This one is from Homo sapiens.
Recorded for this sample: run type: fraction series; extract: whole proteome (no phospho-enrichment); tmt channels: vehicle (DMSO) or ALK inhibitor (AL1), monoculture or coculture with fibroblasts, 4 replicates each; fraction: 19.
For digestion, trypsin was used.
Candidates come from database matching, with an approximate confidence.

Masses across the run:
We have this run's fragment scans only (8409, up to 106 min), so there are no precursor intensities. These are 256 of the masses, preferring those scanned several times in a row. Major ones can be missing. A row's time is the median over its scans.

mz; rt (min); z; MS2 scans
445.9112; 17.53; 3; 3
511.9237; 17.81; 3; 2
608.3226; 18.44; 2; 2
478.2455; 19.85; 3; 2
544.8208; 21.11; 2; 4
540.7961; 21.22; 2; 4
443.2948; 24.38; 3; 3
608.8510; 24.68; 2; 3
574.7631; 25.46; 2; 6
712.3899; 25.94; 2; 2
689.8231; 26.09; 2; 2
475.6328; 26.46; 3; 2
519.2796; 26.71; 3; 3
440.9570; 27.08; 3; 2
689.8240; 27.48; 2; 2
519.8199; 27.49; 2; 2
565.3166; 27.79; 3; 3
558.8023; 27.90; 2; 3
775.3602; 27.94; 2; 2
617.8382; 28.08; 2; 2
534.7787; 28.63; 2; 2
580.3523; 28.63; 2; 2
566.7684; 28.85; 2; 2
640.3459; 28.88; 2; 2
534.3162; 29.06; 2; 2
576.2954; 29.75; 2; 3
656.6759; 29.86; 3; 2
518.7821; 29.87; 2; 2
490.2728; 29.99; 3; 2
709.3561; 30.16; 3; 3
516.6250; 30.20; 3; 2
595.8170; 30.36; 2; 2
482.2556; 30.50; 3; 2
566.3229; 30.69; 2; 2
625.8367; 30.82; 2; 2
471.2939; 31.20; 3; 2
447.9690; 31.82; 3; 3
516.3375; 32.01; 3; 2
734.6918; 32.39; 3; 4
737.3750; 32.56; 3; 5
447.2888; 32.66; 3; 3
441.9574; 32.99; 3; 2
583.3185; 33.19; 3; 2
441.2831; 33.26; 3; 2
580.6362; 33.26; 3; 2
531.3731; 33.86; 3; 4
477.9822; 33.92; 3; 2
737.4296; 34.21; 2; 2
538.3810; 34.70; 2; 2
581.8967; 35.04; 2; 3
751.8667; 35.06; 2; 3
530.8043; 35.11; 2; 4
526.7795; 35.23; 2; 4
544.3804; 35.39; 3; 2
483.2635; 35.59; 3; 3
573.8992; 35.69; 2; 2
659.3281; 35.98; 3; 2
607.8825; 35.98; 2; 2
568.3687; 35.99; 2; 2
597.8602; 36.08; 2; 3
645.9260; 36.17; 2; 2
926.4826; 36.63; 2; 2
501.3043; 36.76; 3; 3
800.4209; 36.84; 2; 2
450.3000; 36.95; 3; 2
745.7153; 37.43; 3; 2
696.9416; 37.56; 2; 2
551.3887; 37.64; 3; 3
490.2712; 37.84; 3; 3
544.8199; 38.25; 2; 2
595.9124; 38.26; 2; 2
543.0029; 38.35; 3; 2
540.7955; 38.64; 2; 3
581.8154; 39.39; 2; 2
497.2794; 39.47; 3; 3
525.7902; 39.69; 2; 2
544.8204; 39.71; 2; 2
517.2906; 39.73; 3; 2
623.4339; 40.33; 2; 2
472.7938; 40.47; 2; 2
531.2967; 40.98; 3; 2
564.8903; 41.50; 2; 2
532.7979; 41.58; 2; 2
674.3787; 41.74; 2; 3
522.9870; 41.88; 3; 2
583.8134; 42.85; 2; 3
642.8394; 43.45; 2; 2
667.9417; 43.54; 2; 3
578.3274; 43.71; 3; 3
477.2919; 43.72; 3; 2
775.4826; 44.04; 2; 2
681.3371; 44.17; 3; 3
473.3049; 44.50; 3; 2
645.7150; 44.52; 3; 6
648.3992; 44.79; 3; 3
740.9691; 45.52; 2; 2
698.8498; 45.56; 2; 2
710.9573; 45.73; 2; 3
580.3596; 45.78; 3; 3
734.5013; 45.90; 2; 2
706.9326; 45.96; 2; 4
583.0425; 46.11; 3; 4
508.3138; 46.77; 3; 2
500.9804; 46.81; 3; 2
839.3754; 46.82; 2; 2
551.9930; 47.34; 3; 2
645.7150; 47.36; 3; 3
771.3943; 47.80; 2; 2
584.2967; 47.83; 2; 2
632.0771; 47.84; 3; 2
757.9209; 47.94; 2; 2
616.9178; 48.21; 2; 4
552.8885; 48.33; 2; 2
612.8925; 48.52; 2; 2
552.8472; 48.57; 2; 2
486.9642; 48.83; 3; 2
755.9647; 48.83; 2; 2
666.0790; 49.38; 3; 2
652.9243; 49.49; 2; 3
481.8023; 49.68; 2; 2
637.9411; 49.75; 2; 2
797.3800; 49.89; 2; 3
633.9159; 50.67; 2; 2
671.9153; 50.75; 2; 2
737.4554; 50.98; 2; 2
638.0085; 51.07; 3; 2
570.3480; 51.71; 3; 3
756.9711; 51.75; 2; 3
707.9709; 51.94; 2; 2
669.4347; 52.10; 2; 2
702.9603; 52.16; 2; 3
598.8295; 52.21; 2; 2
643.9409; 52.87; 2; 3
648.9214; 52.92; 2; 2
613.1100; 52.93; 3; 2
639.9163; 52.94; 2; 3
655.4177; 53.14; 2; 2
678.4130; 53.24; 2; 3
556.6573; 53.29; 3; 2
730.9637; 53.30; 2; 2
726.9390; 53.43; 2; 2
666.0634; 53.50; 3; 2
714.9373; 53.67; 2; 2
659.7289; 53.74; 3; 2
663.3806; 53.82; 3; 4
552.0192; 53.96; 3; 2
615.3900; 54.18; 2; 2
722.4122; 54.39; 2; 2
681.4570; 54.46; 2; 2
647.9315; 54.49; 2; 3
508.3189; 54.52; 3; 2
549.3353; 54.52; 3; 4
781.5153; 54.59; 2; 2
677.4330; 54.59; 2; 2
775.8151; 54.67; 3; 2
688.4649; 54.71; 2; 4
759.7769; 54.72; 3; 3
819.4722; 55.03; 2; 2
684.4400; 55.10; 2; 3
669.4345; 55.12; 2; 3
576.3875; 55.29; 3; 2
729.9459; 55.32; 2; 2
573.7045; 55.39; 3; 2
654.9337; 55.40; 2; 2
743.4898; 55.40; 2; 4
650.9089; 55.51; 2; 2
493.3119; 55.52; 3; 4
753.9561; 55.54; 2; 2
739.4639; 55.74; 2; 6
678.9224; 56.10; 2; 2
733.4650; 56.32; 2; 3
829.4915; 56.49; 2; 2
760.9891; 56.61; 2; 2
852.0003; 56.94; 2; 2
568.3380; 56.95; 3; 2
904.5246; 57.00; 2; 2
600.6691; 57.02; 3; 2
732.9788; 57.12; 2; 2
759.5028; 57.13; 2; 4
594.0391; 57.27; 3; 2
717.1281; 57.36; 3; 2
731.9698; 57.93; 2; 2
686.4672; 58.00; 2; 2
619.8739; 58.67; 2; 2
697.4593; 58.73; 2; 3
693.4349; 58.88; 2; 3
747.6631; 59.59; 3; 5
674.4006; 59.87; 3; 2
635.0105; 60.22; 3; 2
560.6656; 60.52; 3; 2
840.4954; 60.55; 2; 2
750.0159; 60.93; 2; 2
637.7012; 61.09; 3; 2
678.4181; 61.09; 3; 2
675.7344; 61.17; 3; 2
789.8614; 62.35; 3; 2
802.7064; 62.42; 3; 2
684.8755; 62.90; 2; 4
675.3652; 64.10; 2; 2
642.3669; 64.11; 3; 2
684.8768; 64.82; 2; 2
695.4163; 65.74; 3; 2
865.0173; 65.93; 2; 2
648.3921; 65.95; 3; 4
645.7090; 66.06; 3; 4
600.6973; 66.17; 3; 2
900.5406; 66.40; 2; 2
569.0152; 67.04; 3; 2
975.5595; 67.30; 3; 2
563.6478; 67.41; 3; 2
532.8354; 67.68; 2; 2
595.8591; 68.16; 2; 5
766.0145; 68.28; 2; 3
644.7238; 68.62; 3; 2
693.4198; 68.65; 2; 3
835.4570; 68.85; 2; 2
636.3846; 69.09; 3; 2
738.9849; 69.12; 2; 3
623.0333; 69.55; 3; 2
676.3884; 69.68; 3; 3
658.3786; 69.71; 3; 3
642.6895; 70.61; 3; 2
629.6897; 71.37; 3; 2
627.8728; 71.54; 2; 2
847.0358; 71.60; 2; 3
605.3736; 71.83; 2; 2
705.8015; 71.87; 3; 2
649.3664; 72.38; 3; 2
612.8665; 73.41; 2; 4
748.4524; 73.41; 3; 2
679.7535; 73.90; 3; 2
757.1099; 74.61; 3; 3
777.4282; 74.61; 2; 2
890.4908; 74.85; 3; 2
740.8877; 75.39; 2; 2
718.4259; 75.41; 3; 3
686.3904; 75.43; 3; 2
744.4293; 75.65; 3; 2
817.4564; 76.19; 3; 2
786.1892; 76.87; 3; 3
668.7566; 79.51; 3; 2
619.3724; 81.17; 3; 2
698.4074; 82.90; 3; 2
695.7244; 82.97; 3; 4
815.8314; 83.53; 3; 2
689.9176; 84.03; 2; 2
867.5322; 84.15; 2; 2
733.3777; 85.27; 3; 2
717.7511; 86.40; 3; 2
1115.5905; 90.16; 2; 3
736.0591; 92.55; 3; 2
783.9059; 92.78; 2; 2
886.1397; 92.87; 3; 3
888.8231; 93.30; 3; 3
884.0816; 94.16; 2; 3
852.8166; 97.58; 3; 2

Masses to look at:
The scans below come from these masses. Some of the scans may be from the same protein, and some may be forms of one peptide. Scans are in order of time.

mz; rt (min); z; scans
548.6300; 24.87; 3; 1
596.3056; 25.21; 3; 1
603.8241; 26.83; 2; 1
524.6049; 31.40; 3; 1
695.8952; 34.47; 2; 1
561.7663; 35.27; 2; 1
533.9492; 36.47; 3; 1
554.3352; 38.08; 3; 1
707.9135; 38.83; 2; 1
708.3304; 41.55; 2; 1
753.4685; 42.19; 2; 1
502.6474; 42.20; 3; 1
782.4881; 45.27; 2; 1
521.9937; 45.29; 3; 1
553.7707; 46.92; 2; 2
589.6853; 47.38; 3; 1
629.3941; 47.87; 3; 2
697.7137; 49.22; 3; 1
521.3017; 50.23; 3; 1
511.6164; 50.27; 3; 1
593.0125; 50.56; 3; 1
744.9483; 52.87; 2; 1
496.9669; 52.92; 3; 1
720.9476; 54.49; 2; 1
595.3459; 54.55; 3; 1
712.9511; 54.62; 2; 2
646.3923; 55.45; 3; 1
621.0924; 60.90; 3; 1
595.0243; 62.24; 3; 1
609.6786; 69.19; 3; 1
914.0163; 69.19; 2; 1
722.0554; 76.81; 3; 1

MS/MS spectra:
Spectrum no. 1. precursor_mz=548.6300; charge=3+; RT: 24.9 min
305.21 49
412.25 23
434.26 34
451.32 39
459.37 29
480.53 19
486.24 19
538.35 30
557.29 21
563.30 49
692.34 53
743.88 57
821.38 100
Interpreted peaks: b4 (821.38) | b3 (692.34) | b2 (563.30) | tag ion (305.21) | y1 (451.32) | b1 (434.26) | y2 (538.35) | y4 2+ (412.25)
Peptide call: (+304.21)-EEEEERSK(+304.21)
Confidence in the match: 0.99

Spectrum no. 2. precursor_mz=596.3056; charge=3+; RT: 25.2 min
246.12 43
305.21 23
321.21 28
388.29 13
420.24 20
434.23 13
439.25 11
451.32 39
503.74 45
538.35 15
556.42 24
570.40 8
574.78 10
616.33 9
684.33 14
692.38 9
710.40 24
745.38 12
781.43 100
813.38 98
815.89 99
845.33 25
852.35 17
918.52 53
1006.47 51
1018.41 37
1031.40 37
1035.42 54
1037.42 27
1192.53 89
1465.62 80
Interpreted peaks: y5 (781.43) | b8 (1192.53) | b6 (1006.47) | b6 2+ (503.74) | y1 (451.32) | y4 (710.40) | tag ion (305.21) | b1 (420.24) | y2 (538.35) | y10 2+ (684.33) | b4-NH3 (745.38) | y4-H2O (692.38) | b3-NH3 (616.33)
Peptide call: (+304.21)-DRGEEDADGSK(+304.21)
Confidence in the match: 0.99

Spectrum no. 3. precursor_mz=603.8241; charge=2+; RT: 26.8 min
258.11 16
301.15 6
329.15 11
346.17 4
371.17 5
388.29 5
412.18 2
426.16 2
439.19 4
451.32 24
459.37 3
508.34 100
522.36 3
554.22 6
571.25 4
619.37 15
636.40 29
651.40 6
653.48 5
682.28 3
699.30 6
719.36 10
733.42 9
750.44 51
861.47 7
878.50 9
Interpreted peaks: y2 (508.34) | y4 (750.44) | y3 (636.40) | y1 (451.32) | b3 (258.11) | y3-NH3 (619.37) | b4 (329.15) | y4-NH3 (733.42) | y5 (878.50) | y5-NH3 (861.47) | b7 (699.30) | b6-NH3 (554.22) | a4 (301.15) | internal QNQ (371.17) | b5-H2O (439.19) | b6 (571.25) | b7-NH3 (682.28)
Peptide call: AEGAQNQGK(+304.21)
Confidence in the match: 0.99

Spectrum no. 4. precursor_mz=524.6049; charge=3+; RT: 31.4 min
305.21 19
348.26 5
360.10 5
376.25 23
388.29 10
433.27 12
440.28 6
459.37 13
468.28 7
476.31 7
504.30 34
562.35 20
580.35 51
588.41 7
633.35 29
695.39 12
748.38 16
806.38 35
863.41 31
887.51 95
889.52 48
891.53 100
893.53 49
Interpreted peaks: b3 (504.30) | b6 (863.41) | b4 (633.35) | b1 (376.25) | y2-H2O (562.35) | tag ion (305.21) | b5 (748.38) | b2 (433.27) | a3 (476.31) | internal EDD (360.10) | a1 (348.26)
Peptide call: (+304.21)-AGAEDDEEK(+304.21)
Confidence in the match: 0.99

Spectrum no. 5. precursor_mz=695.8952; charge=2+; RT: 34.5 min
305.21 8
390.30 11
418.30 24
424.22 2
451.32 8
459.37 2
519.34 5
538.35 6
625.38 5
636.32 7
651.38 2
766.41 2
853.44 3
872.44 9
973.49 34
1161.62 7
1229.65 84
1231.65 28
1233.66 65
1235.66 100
Interpreted peaks: y6 (973.49) | b1 (418.30) | a1 (390.30) | y5 (872.44) | y1 (451.32) | y2 (538.35) | y3 (625.38) | b2 (519.34) | b5 (853.44) | b4 (766.41) | a3 (651.38)
Peptide call: (+304.21)-ITC(+57.02)SSSK(+304.21)
Confidence in the match: 0.50
Lower-ranked matches: (+304.21)-LTC(+57.02)SSSK(+304.21) (confidence 0.50)
I/L variants: identical fragment masses.

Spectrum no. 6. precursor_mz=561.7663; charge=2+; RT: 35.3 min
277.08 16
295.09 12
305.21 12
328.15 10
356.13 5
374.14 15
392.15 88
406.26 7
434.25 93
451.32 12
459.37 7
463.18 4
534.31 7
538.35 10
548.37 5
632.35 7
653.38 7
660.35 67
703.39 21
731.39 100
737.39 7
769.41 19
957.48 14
Interpreted peaks: b4 (731.39) | b1 (434.25) | y3 (392.15) | b3 (660.35) | a4 (703.39) | y2-H2O (277.08) | y3-H2O (374.14) | b6 (957.48) | tag ion (305.21) | y2 (295.09) | y3-CH4SO (328.15) | a3 (632.35) | a1 (406.26) | y4 (463.18)
Peptide call: (+304.21)-EPEAPEM(+15.99)
Confidence in the match: 0.98

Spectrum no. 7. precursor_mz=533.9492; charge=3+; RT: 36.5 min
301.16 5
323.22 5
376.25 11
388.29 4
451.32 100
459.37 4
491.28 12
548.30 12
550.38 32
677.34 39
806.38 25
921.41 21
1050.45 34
Interpreted peaks: y1 (451.32) | b4 (677.34) | b7 (1050.45) | y2 (550.38) | b5 (806.38) | b6 (921.41) | b3 (548.30) | b2 (491.28) | b1 (376.25)
Peptide call: (+304.21)-ADGEEDEVK(+304.21)
Confidence in the match: 0.99

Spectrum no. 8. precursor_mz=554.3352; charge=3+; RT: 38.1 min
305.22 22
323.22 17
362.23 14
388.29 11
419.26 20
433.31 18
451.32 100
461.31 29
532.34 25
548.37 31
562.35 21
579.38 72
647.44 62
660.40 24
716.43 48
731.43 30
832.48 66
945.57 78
Interpreted peaks: y1 (451.32) | b6 (945.57) | y2 (579.38) | b5 (832.48) | y3 (716.43) | b4 (731.43) | b2 (532.34) | b3 (660.40) | y2-NH3 (562.35) | b1 (419.26) | y1-H2O (433.31)
Peptide call: (+304.21)-NIQATLHQK(+304.21)
Confidence in the match: 0.99

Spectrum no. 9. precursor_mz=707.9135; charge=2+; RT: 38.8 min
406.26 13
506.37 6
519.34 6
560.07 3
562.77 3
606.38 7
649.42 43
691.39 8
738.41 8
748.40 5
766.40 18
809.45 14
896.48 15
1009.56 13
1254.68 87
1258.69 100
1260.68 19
Interpreted peaks: y3 (649.42) | b4 (766.40) | y5 (896.48) | y4 (809.45) | b1 (406.26) | y6 (1009.56) | a4 (738.41) | b3 (606.38) | b2 (519.34) | b4-H2O (748.40)
Peptide call: (+304.21)-TLSC(+57.02)PTK(+304.21)
Confidence in the match: 0.99

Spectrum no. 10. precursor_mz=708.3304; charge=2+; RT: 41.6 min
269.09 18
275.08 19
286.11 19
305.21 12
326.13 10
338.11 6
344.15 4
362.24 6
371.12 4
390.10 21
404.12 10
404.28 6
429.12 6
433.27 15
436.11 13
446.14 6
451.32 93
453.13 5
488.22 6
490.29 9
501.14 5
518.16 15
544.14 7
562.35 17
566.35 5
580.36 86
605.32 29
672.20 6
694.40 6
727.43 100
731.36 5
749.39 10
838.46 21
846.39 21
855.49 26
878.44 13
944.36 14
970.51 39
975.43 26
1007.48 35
Interpreted peaks: none
Peptide call: unassigned

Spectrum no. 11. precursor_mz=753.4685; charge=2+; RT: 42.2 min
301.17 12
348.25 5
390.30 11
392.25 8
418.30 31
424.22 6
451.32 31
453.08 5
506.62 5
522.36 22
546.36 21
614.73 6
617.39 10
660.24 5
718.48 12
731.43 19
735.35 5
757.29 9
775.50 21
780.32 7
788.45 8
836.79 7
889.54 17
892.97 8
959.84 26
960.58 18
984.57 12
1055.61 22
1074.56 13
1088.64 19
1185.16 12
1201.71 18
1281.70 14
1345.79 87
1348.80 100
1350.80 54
Interpreted peaks: b1 (418.30) | y1 (451.32) | b8 (1055.61) | y2 (522.36) | b2 (546.36) | y5 (775.50) | y8 (1088.64) | b4 (731.43) | y7 (960.58) | y6 (889.54) | b7 (984.57) | y4 (718.48) | a1 (390.30) | b3 (617.39) | b5 (788.45)
Peptide call: (+304.21)-LQANGPVAK(+304.21)
Confidence in the match: 0.99

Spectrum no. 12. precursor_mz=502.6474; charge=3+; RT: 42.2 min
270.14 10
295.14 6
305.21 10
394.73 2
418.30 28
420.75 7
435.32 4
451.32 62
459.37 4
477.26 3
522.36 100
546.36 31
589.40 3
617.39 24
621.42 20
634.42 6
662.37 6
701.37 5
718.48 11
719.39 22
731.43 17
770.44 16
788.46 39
Same neutral mass as scan 11, in a different charge state and at about the same time. The peaks in common include scan 11's b1, b2, b3, b4, b5, y1, y2 and y4.
Interpreted peaks: y2 (522.36) | y1 (451.32) | b5 (788.46) | b2 (546.36) | b1 (418.30) | b3 (617.39) | y3 (621.42) | b4 (731.43) | b5-H2O (770.44) | y4 (718.48) | tag ion (305.21) | a3 (589.40)
Peptide call: (+304.21)-LQANGPVAK(+304.21)
Confidence in the match: 0.99

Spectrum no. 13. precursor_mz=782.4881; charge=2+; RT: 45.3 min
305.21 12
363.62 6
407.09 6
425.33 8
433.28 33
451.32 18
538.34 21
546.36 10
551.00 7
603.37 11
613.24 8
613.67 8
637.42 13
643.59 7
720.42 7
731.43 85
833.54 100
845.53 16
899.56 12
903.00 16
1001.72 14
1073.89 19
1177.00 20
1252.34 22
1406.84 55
Interpreted peaks: y5 (833.54) | b4 (731.43) | b1 (433.28) | y2 (538.34) | y1 (451.32) | y3 (637.42) | tag ion (305.21) | b3 (603.37) | b2 (546.36)
Peptide call: (+304.21)-QLGQPVVSK(+304.21)
Confidence in the match: 0.99

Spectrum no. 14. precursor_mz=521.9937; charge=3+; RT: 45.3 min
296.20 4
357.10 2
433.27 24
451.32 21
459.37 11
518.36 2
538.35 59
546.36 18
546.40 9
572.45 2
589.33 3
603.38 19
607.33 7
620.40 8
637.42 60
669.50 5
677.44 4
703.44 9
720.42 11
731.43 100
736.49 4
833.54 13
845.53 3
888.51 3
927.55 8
The same neutral mass as scan 13, in a different charge state and at about the same time. Recurring here: that scan's b1, b2, b3, b4, y1, y2, y3 and y5.
Interpreted peaks: b4 (731.43) | y3 (637.42) | y2 (538.35) | b1 (433.27) | y1 (451.32) | b3 (603.38) | b2 (546.36) | y5 (833.54) | a4 (703.44) | b6 (927.55) | y4 (736.49) | internal PVV (296.20) | a2 (518.36)
Peptide call: (+304.21)-QLGQPVVSK(+304.21)
Confidence in the match: 0.99

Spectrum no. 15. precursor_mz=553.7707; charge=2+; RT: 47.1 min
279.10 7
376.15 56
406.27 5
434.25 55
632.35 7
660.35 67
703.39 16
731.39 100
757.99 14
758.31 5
Compared with scan 6, the neutral mass is about 15.99 Da lighter. Recurring here: scan 6's b1, b3 and b4. Shifted by that mass: that scan's y2 to 279.10, y3 to 376.15.
Interpreted peaks: b4 (731.39) | b3 (660.35) | y3 (376.15) | b1 (434.25) | a4 (703.39) | y2 (279.10) | a3 (632.35) | a1 (406.27)
Peptide call: (+304.21)-EPEAPEM
Confidence in the match: 0.90

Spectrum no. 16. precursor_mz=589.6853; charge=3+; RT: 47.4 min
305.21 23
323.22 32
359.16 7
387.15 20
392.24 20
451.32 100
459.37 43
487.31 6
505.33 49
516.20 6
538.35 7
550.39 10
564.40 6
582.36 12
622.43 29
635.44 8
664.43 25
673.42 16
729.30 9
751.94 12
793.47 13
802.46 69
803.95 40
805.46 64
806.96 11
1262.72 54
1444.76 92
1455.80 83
Interpreted peaks: y1 (451.32) | b5 (802.46) | y8 (1262.72) | b2 (505.33) | tag ion (305.21) | b1 (392.24) | b4 (673.42) | y2 (582.36) | b2-H2O (487.31)
Peptide call: (+304.21)-SLPAEINRMK(+304.21)
Confidence in the match: 0.99

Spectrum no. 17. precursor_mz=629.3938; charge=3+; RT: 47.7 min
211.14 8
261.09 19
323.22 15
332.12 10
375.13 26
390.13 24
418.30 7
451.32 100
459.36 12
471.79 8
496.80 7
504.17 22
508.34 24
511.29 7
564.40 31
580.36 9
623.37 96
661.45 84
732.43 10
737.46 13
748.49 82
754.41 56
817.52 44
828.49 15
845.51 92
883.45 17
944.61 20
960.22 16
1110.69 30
Interpreted peaks: y1 (451.32) | b5 (845.51) | y3 (661.45) | y4 (748.49) | a5 (817.52) | y2 (564.40) | y6 (944.61) | b5-NH3 (828.49) | b4 (732.43) | internal LP (211.14) | b6 2+ (471.79)
Peptide call: (+304.21)-REAALPPVSPLK(+304.21)
Confidence in the match: 0.99

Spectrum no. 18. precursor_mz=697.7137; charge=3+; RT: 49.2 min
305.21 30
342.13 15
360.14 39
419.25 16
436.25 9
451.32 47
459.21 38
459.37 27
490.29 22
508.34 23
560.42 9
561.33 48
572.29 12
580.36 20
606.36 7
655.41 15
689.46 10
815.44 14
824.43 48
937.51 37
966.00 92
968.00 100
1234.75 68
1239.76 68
Interpreted peaks: b3 (561.33) | y1 (451.32) | tag ion (305.21) | y2 (508.34) | b2 (490.29) | b1 (419.25) | y3 (655.41) | y4 (815.44)
Peptide call: (+304.21)-NAAPFRSEVC(+57.02)FGK(+304.21)
Confidence in the match: 0.99

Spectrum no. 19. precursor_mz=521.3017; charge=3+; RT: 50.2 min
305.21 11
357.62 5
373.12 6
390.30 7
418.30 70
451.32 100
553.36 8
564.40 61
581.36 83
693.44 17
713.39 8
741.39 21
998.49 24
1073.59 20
Interpreted peaks: y1 (451.32) | b2 (581.36) | b1 (418.30) | y2 (564.40) | b5 (998.49) | b3 (741.39) | y3 (693.44) | tag ion (305.21) | a3 (713.39) | a2 (553.36) | a1 (390.30)
Peptide call: (+304.21)-LYC(+57.02)QELK(+304.21)
Confidence in the match: 0.99

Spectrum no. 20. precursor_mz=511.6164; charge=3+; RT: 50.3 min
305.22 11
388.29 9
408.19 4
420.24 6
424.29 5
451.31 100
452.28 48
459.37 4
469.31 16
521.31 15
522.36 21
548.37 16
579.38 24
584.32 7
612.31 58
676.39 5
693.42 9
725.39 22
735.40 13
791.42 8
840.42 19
Interpreted peaks: y1 (451.31) | b2 (612.31) | b1 (452.28) | y3 (579.38) | b3 (725.39) | y2 (522.36) | b4 (840.42) | y4 (693.42) | y5-NH3 (791.42) | a2 (584.32) | a1 (424.29) | y4-NH3 (676.39)
Peptide call: (+304.21)-FC(+57.02)LDNGAK(+304.21)
Confidence in the match: 0.99

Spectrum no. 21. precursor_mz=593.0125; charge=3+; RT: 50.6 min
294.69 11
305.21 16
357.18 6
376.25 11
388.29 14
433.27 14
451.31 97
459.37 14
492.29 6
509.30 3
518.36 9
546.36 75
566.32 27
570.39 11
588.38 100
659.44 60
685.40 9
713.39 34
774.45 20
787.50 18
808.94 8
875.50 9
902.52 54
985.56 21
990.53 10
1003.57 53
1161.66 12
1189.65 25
Interpreted peaks: y2 (588.38) | b3 (546.36) | b4 (659.44) | b6 (902.52) | b7 (1003.57) | b8 (1189.65) | b7-H2O (985.56) | y3 (774.45) | b5 (787.50) | tag ion (305.21) | b2 (433.27) | a8 (1161.66) | y2 2+ (294.69) | b1 (376.25) | y5 (990.53) | a3 (518.36) | y4 (875.50) | internal IQD (357.18)
Peptide call: (+304.21)-AGIIQDTWHK(+304.21)
Confidence in the match: 0.99

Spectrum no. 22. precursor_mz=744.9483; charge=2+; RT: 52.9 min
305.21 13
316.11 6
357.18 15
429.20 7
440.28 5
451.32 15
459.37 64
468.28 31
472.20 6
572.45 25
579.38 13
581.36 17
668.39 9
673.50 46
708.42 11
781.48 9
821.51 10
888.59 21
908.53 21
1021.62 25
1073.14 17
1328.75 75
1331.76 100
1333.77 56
Interpreted peaks: b1 (468.28) | y6 (1021.62) | y5 (908.53) | b2 (581.36) | y1 (451.32) | tag ion (305.21) | y2 (579.38) | y3 (708.42) | y4 (821.51) | b3 (668.39) | b4 (781.48) | a1 (440.28)
Peptide call: (+304.21)-YLSLEQK(+304.21)
Confidence in the match: 0.99

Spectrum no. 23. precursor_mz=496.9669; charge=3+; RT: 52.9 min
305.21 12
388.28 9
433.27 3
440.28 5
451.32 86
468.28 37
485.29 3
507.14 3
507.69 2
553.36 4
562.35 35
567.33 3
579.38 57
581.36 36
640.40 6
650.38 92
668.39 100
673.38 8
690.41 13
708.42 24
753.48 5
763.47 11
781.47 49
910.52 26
Same neutral mass as scan 22, in a different charge state and at about the same time. The peaks in common include that scan's b1, b2, b3, b4, y1, y2 and y3.
Interpreted peaks: b3 (668.39) | b3-H2O (650.38) | y1 (451.32) | y2 (579.38) | b4 (781.47) | b1 (468.28) | b2 (581.36) | y2-NH3 (562.35) | b5 (910.52) | y3 (708.42) | y3-H2O (690.41) | tag ion (305.21) | b4-H2O (763.47) | a3 (640.40) | a1 (440.28) | a4 (753.48) | a2 (553.36)
Peptide call: (+304.21)-YLSLEQK(+304.21)
Confidence in the match: 0.99

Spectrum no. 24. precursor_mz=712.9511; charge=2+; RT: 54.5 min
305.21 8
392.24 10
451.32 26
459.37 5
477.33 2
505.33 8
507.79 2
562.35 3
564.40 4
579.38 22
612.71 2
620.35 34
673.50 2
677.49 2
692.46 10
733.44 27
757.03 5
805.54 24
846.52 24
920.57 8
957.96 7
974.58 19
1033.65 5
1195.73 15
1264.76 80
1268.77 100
Interpreted peaks: b3 (620.35) | b4 (733.44) | y1 (451.32) | b5 (846.52) | y4 (805.54) | y2 (579.38) | b6 (974.58) | b1 (392.24) | y3 (692.46) | tag ion (305.21) | b2 (505.33) | y5 (920.57) | y6 (1033.65) | y2-NH3 (562.35) | a2 (477.33)
Peptide call: (+304.21)-SIDLIQK(+304.21)
Confidence in the match: 0.75
Lower-ranked matches: (+304.21)-SIDLLQK(+304.21) (confidence 0.10); (+304.21)-SIDILQK(+304.21) (confidence 0.10)
I/L variants: identical fragment masses.

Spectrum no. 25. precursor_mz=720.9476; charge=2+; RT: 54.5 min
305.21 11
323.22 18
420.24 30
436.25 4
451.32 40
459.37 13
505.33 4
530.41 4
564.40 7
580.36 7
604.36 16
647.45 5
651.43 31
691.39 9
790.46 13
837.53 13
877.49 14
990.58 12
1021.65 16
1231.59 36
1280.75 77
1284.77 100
Interpreted peaks: y1 (451.32) | y3 (651.43) | b1 (420.24) | b3 (604.36) | y7 (1021.65) | b6 (877.49) | y5 (837.53) | b5 (790.46) | b7 (990.58) | tag ion (305.21) | b4 (691.39) | y2 (564.40) | a2 (505.33)
Peptide call: (+304.21)-DLASVSLK(+304.21)
Confidence in the match: 0.99

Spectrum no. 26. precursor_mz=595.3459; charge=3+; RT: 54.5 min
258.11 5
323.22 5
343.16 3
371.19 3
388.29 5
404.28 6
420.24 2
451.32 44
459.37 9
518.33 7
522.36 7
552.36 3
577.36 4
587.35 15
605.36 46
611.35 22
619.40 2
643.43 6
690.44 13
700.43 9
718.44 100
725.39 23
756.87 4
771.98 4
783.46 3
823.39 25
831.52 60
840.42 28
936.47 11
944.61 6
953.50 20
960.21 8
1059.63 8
Interpreted peaks: b4 (718.44) | b5 (831.52) | b3 (605.36) | y1 (451.32) | y4 (840.42) | y4-NH3 (823.39) | y3 (725.39) | y2 (611.35) | y5 (953.50) | b3-H2O (587.35) | a4 (690.44) | y5-NH3 (936.47) | b4-H2O (700.43) | b7 (1059.63) | b2 (518.33) | b6 (944.61) | b1 (404.28) | a3 (577.36)
Peptide call: (+304.21)-VNSIIIDNC(+57.02)K(+304.21)
Confidence in the match: 0.99

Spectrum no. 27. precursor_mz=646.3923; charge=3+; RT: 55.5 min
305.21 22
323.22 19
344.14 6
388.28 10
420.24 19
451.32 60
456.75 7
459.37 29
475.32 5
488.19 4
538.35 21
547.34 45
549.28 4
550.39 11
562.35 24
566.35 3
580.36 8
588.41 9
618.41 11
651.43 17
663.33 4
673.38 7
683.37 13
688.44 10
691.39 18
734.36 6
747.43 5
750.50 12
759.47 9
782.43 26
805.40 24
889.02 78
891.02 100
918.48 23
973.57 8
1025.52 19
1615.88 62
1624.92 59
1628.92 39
Interpreted peaks: y1 (451.32) | b5 (805.40) | b6 (918.48) | tag ion (305.21) | y2 (538.35) | b1 (420.24) | y3 (651.43) | y4 (750.50) | y11 2+ (759.47) | b4 (734.36) | b3 (663.33) | b2 (549.28)
Peptide call: (+304.21)-DENAALIRVISK(+304.21)
Confidence in the match: 0.99

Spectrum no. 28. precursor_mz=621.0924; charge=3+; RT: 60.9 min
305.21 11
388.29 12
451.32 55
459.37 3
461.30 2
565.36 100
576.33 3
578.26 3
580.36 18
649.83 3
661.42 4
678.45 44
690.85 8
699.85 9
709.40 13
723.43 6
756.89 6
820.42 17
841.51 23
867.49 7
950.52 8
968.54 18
Interpreted peaks: none
Peptide call: not identified

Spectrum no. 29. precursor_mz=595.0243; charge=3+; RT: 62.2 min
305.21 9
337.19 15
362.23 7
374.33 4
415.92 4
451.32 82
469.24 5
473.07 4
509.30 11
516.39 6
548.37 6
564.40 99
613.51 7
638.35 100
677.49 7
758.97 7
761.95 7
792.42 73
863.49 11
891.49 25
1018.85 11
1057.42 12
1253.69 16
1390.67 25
Interpreted peaks: b3 (638.35) | y2 (564.40) | y1 (451.32) | b5 (792.42) | b6 (891.49) | a6 (863.49) | b2 (509.30) | tag ion (305.21) | y3 (677.49) | b1 (362.23) | internal PGVTN (469.24)
Peptide call: (+304.21)-GFEPGVTNILK(+304.21)
Confidence in the match: 0.99

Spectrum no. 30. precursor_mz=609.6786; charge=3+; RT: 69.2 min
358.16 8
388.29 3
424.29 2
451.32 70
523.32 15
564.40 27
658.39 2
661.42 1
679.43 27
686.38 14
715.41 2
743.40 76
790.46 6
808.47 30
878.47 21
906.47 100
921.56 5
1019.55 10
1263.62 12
Interpreted peaks: b5 (906.47) | b4 (743.40) | y1 (451.32) | y4 (808.47) | y3 (679.43) | y2 (564.40) | a5 (878.47) | b2 (523.32) | b3 (686.38) | b8 (1263.62) | b6 (1019.55) | internal IED (358.16) | y4-H2O (790.46) | y5 (921.56) | a3 (658.39) | a4 (715.41) | a1 (424.29) | y3-H2O (661.42)
Peptide call: (+304.21)-FAYGYIEDLK(+304.21)
Confidence in the match: 0.99

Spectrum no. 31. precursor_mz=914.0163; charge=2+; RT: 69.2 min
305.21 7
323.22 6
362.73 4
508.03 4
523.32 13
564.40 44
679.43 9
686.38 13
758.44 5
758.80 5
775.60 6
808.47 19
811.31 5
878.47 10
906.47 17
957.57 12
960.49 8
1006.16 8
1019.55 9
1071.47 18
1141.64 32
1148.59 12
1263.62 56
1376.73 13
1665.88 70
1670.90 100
Same neutral mass as scan 30, in a different charge state and at about the same time. Recurring here: scan 30's b2, b3, b5, b6, b8, y2, y3 and y4.
Interpreted peaks: b8 (1263.62) | y2 (564.40) | y7 (1141.64) | y4 (808.47) | b5 (906.47) | b2 (523.32) | b3 (686.38) | b7 (1148.59) | a5 (878.47) | y3 (679.43) | b6 (1019.55) | tag ion (305.21)
Peptide call: (+304.21)-FAYGYIEDLK(+304.21)
Confidence in the match: 0.90

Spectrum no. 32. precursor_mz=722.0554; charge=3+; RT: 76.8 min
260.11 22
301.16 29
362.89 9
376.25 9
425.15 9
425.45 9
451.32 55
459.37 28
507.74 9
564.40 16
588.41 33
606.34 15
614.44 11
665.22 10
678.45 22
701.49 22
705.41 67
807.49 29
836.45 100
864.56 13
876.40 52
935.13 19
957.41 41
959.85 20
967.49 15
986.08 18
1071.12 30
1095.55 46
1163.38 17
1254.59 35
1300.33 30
Interpreted peaks: b5 (836.45) | b4 (705.41) | y1 (451.32) | b7 (1095.55) | y4 (807.49) | internal MQ (260.11) | y3 (678.45) | y2 (564.40) | b6 (967.49) | b3 (606.34) | b1 (376.25)
Peptide call: (+304.21)-ATEVMMQYVENLK(+304.21)
Confidence in the match: 0.99

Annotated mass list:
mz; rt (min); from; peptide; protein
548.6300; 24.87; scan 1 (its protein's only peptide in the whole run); (+304.21)-EEEEERSK(+304.21); DAAM1 (rests on one peptide)
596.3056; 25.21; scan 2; (+304.21)-DRGEEDADGSK(+304.21); EIF4G1
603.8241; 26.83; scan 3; AEGAQNQGK(+304.21); RRBP1
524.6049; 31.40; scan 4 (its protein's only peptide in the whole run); (+304.21)-AGAEDDEEK(+304.21); ZC3H18 (rests on one peptide)
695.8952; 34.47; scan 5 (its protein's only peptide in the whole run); (+304.21)-ITC(+57.02)SSSK(+304.21) (I or L uncertain); CHML (or a close relative) (rests on one peptide)
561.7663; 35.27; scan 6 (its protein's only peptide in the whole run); (+304.21)-EPEAPEM(+15.99); SEPTIN9 (rests on one peptide)
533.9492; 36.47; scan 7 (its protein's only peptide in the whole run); (+304.21)-ADGEEDEVK(+304.21); SART3 (rests on one peptide)
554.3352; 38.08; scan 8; (+304.21)-NIQATLHQK(+304.21); EEA1
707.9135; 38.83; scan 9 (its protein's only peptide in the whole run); (+304.21)-TLSC(+57.02)PTK(+304.21); POGLUT3 (rests on one peptide)
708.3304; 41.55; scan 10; unassigned; -
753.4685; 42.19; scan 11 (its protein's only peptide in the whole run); (+304.21)-LQANGPVAK(+304.21); NOLC1 (rests on one peptide)
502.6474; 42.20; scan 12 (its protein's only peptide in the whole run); (+304.21)-LQANGPVAK(+304.21); NOLC1 (rests on one peptide)
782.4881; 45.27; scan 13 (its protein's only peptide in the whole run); (+304.21)-QLGQPVVSK(+304.21); MYLK (rests on one peptide)
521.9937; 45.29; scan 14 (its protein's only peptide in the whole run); (+304.21)-QLGQPVVSK(+304.21); MYLK (rests on one peptide)
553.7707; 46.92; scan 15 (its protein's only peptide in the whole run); (+304.21)-EPEAPEM; SEPTIN9 (rests on one peptide)
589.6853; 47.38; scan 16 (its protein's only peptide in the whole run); (+304.21)-SLPAEINRMK(+304.21); LRRC40 (rests on one peptide)
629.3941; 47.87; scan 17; (+304.21)-REAALPPVSPLK(+304.21); EIF4G1
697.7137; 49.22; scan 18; (+304.21)-NAAPFRSEVC(+57.02)FGK(+304.21); GNL3
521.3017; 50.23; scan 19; (+304.21)-LYC(+57.02)QELK(+304.21); GNL3
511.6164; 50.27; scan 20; (+304.21)-FC(+57.02)LDNGAK(+304.21); PGK1
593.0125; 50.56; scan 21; (+304.21)-AGIIQDTWHK(+304.21); RRBP1
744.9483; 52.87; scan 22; (+304.21)-YLSLEQK(+304.21); EEA1
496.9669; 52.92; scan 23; (+304.21)-YLSLEQK(+304.21); EEA1
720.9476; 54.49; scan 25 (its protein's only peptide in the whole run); (+304.21)-DLASVSLK(+304.21); DDX27 (rests on one peptide)
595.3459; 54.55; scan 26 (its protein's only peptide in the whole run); (+304.21)-VNSIIIDNC(+57.02)K(+304.21); CAP2 (rests on one peptide)
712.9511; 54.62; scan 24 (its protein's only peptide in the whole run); (+304.21)-SIDLIQK(+304.21) (I or L uncertain); PCYT1A (or a close relative) (rests on one peptide)
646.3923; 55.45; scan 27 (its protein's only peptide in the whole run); (+304.21)-DENAALIRVISK(+304.21); PPP1R12C (rests on one peptide)
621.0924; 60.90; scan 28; unassigned; -
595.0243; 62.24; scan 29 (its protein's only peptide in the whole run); (+304.21)-GFEPGVTNILK(+304.21); POSTN (rests on one peptide)
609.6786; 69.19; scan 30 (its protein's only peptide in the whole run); (+304.21)-FAYGYIEDLK(+304.21); SERPINB1 (rests on one peptide)
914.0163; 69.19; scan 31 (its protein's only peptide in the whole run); (+304.21)-FAYGYIEDLK(+304.21); SERPINB1 (rests on one peptide)
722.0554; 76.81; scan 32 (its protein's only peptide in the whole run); (+304.21)-ATEVMMQYVENLK(+304.21); IRAG1 (rests on one peptide)

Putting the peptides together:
- Scans 2 and 17: 2 peptides of Eukaryotic translation initiation factor 4 gamma 1 (EIF4G1, Q04637). These scans cover residues 746-756 and 1223-1234 of its 1599 residues.
- Scans 3 and 21: 2 peptides of Ribosome-binding protein 1 (RRBP1, Q9P2E9). These scans cover residues 262-270 and 678-687 of its 1410 residues.
- Scans 8, 22 and 23: 2 peptides of Early endosome antigen 1 (EEA1, Q15075). These scans cover residues 334-342 and 718-724 of its 1411 residues.
- Scans 18 and 19: 2 peptides of Guanine nucleotide-binding protein-like 3 (GNL3, Q9BVP2). These scans cover residues 129-135 and 225-237 of its 549 residues.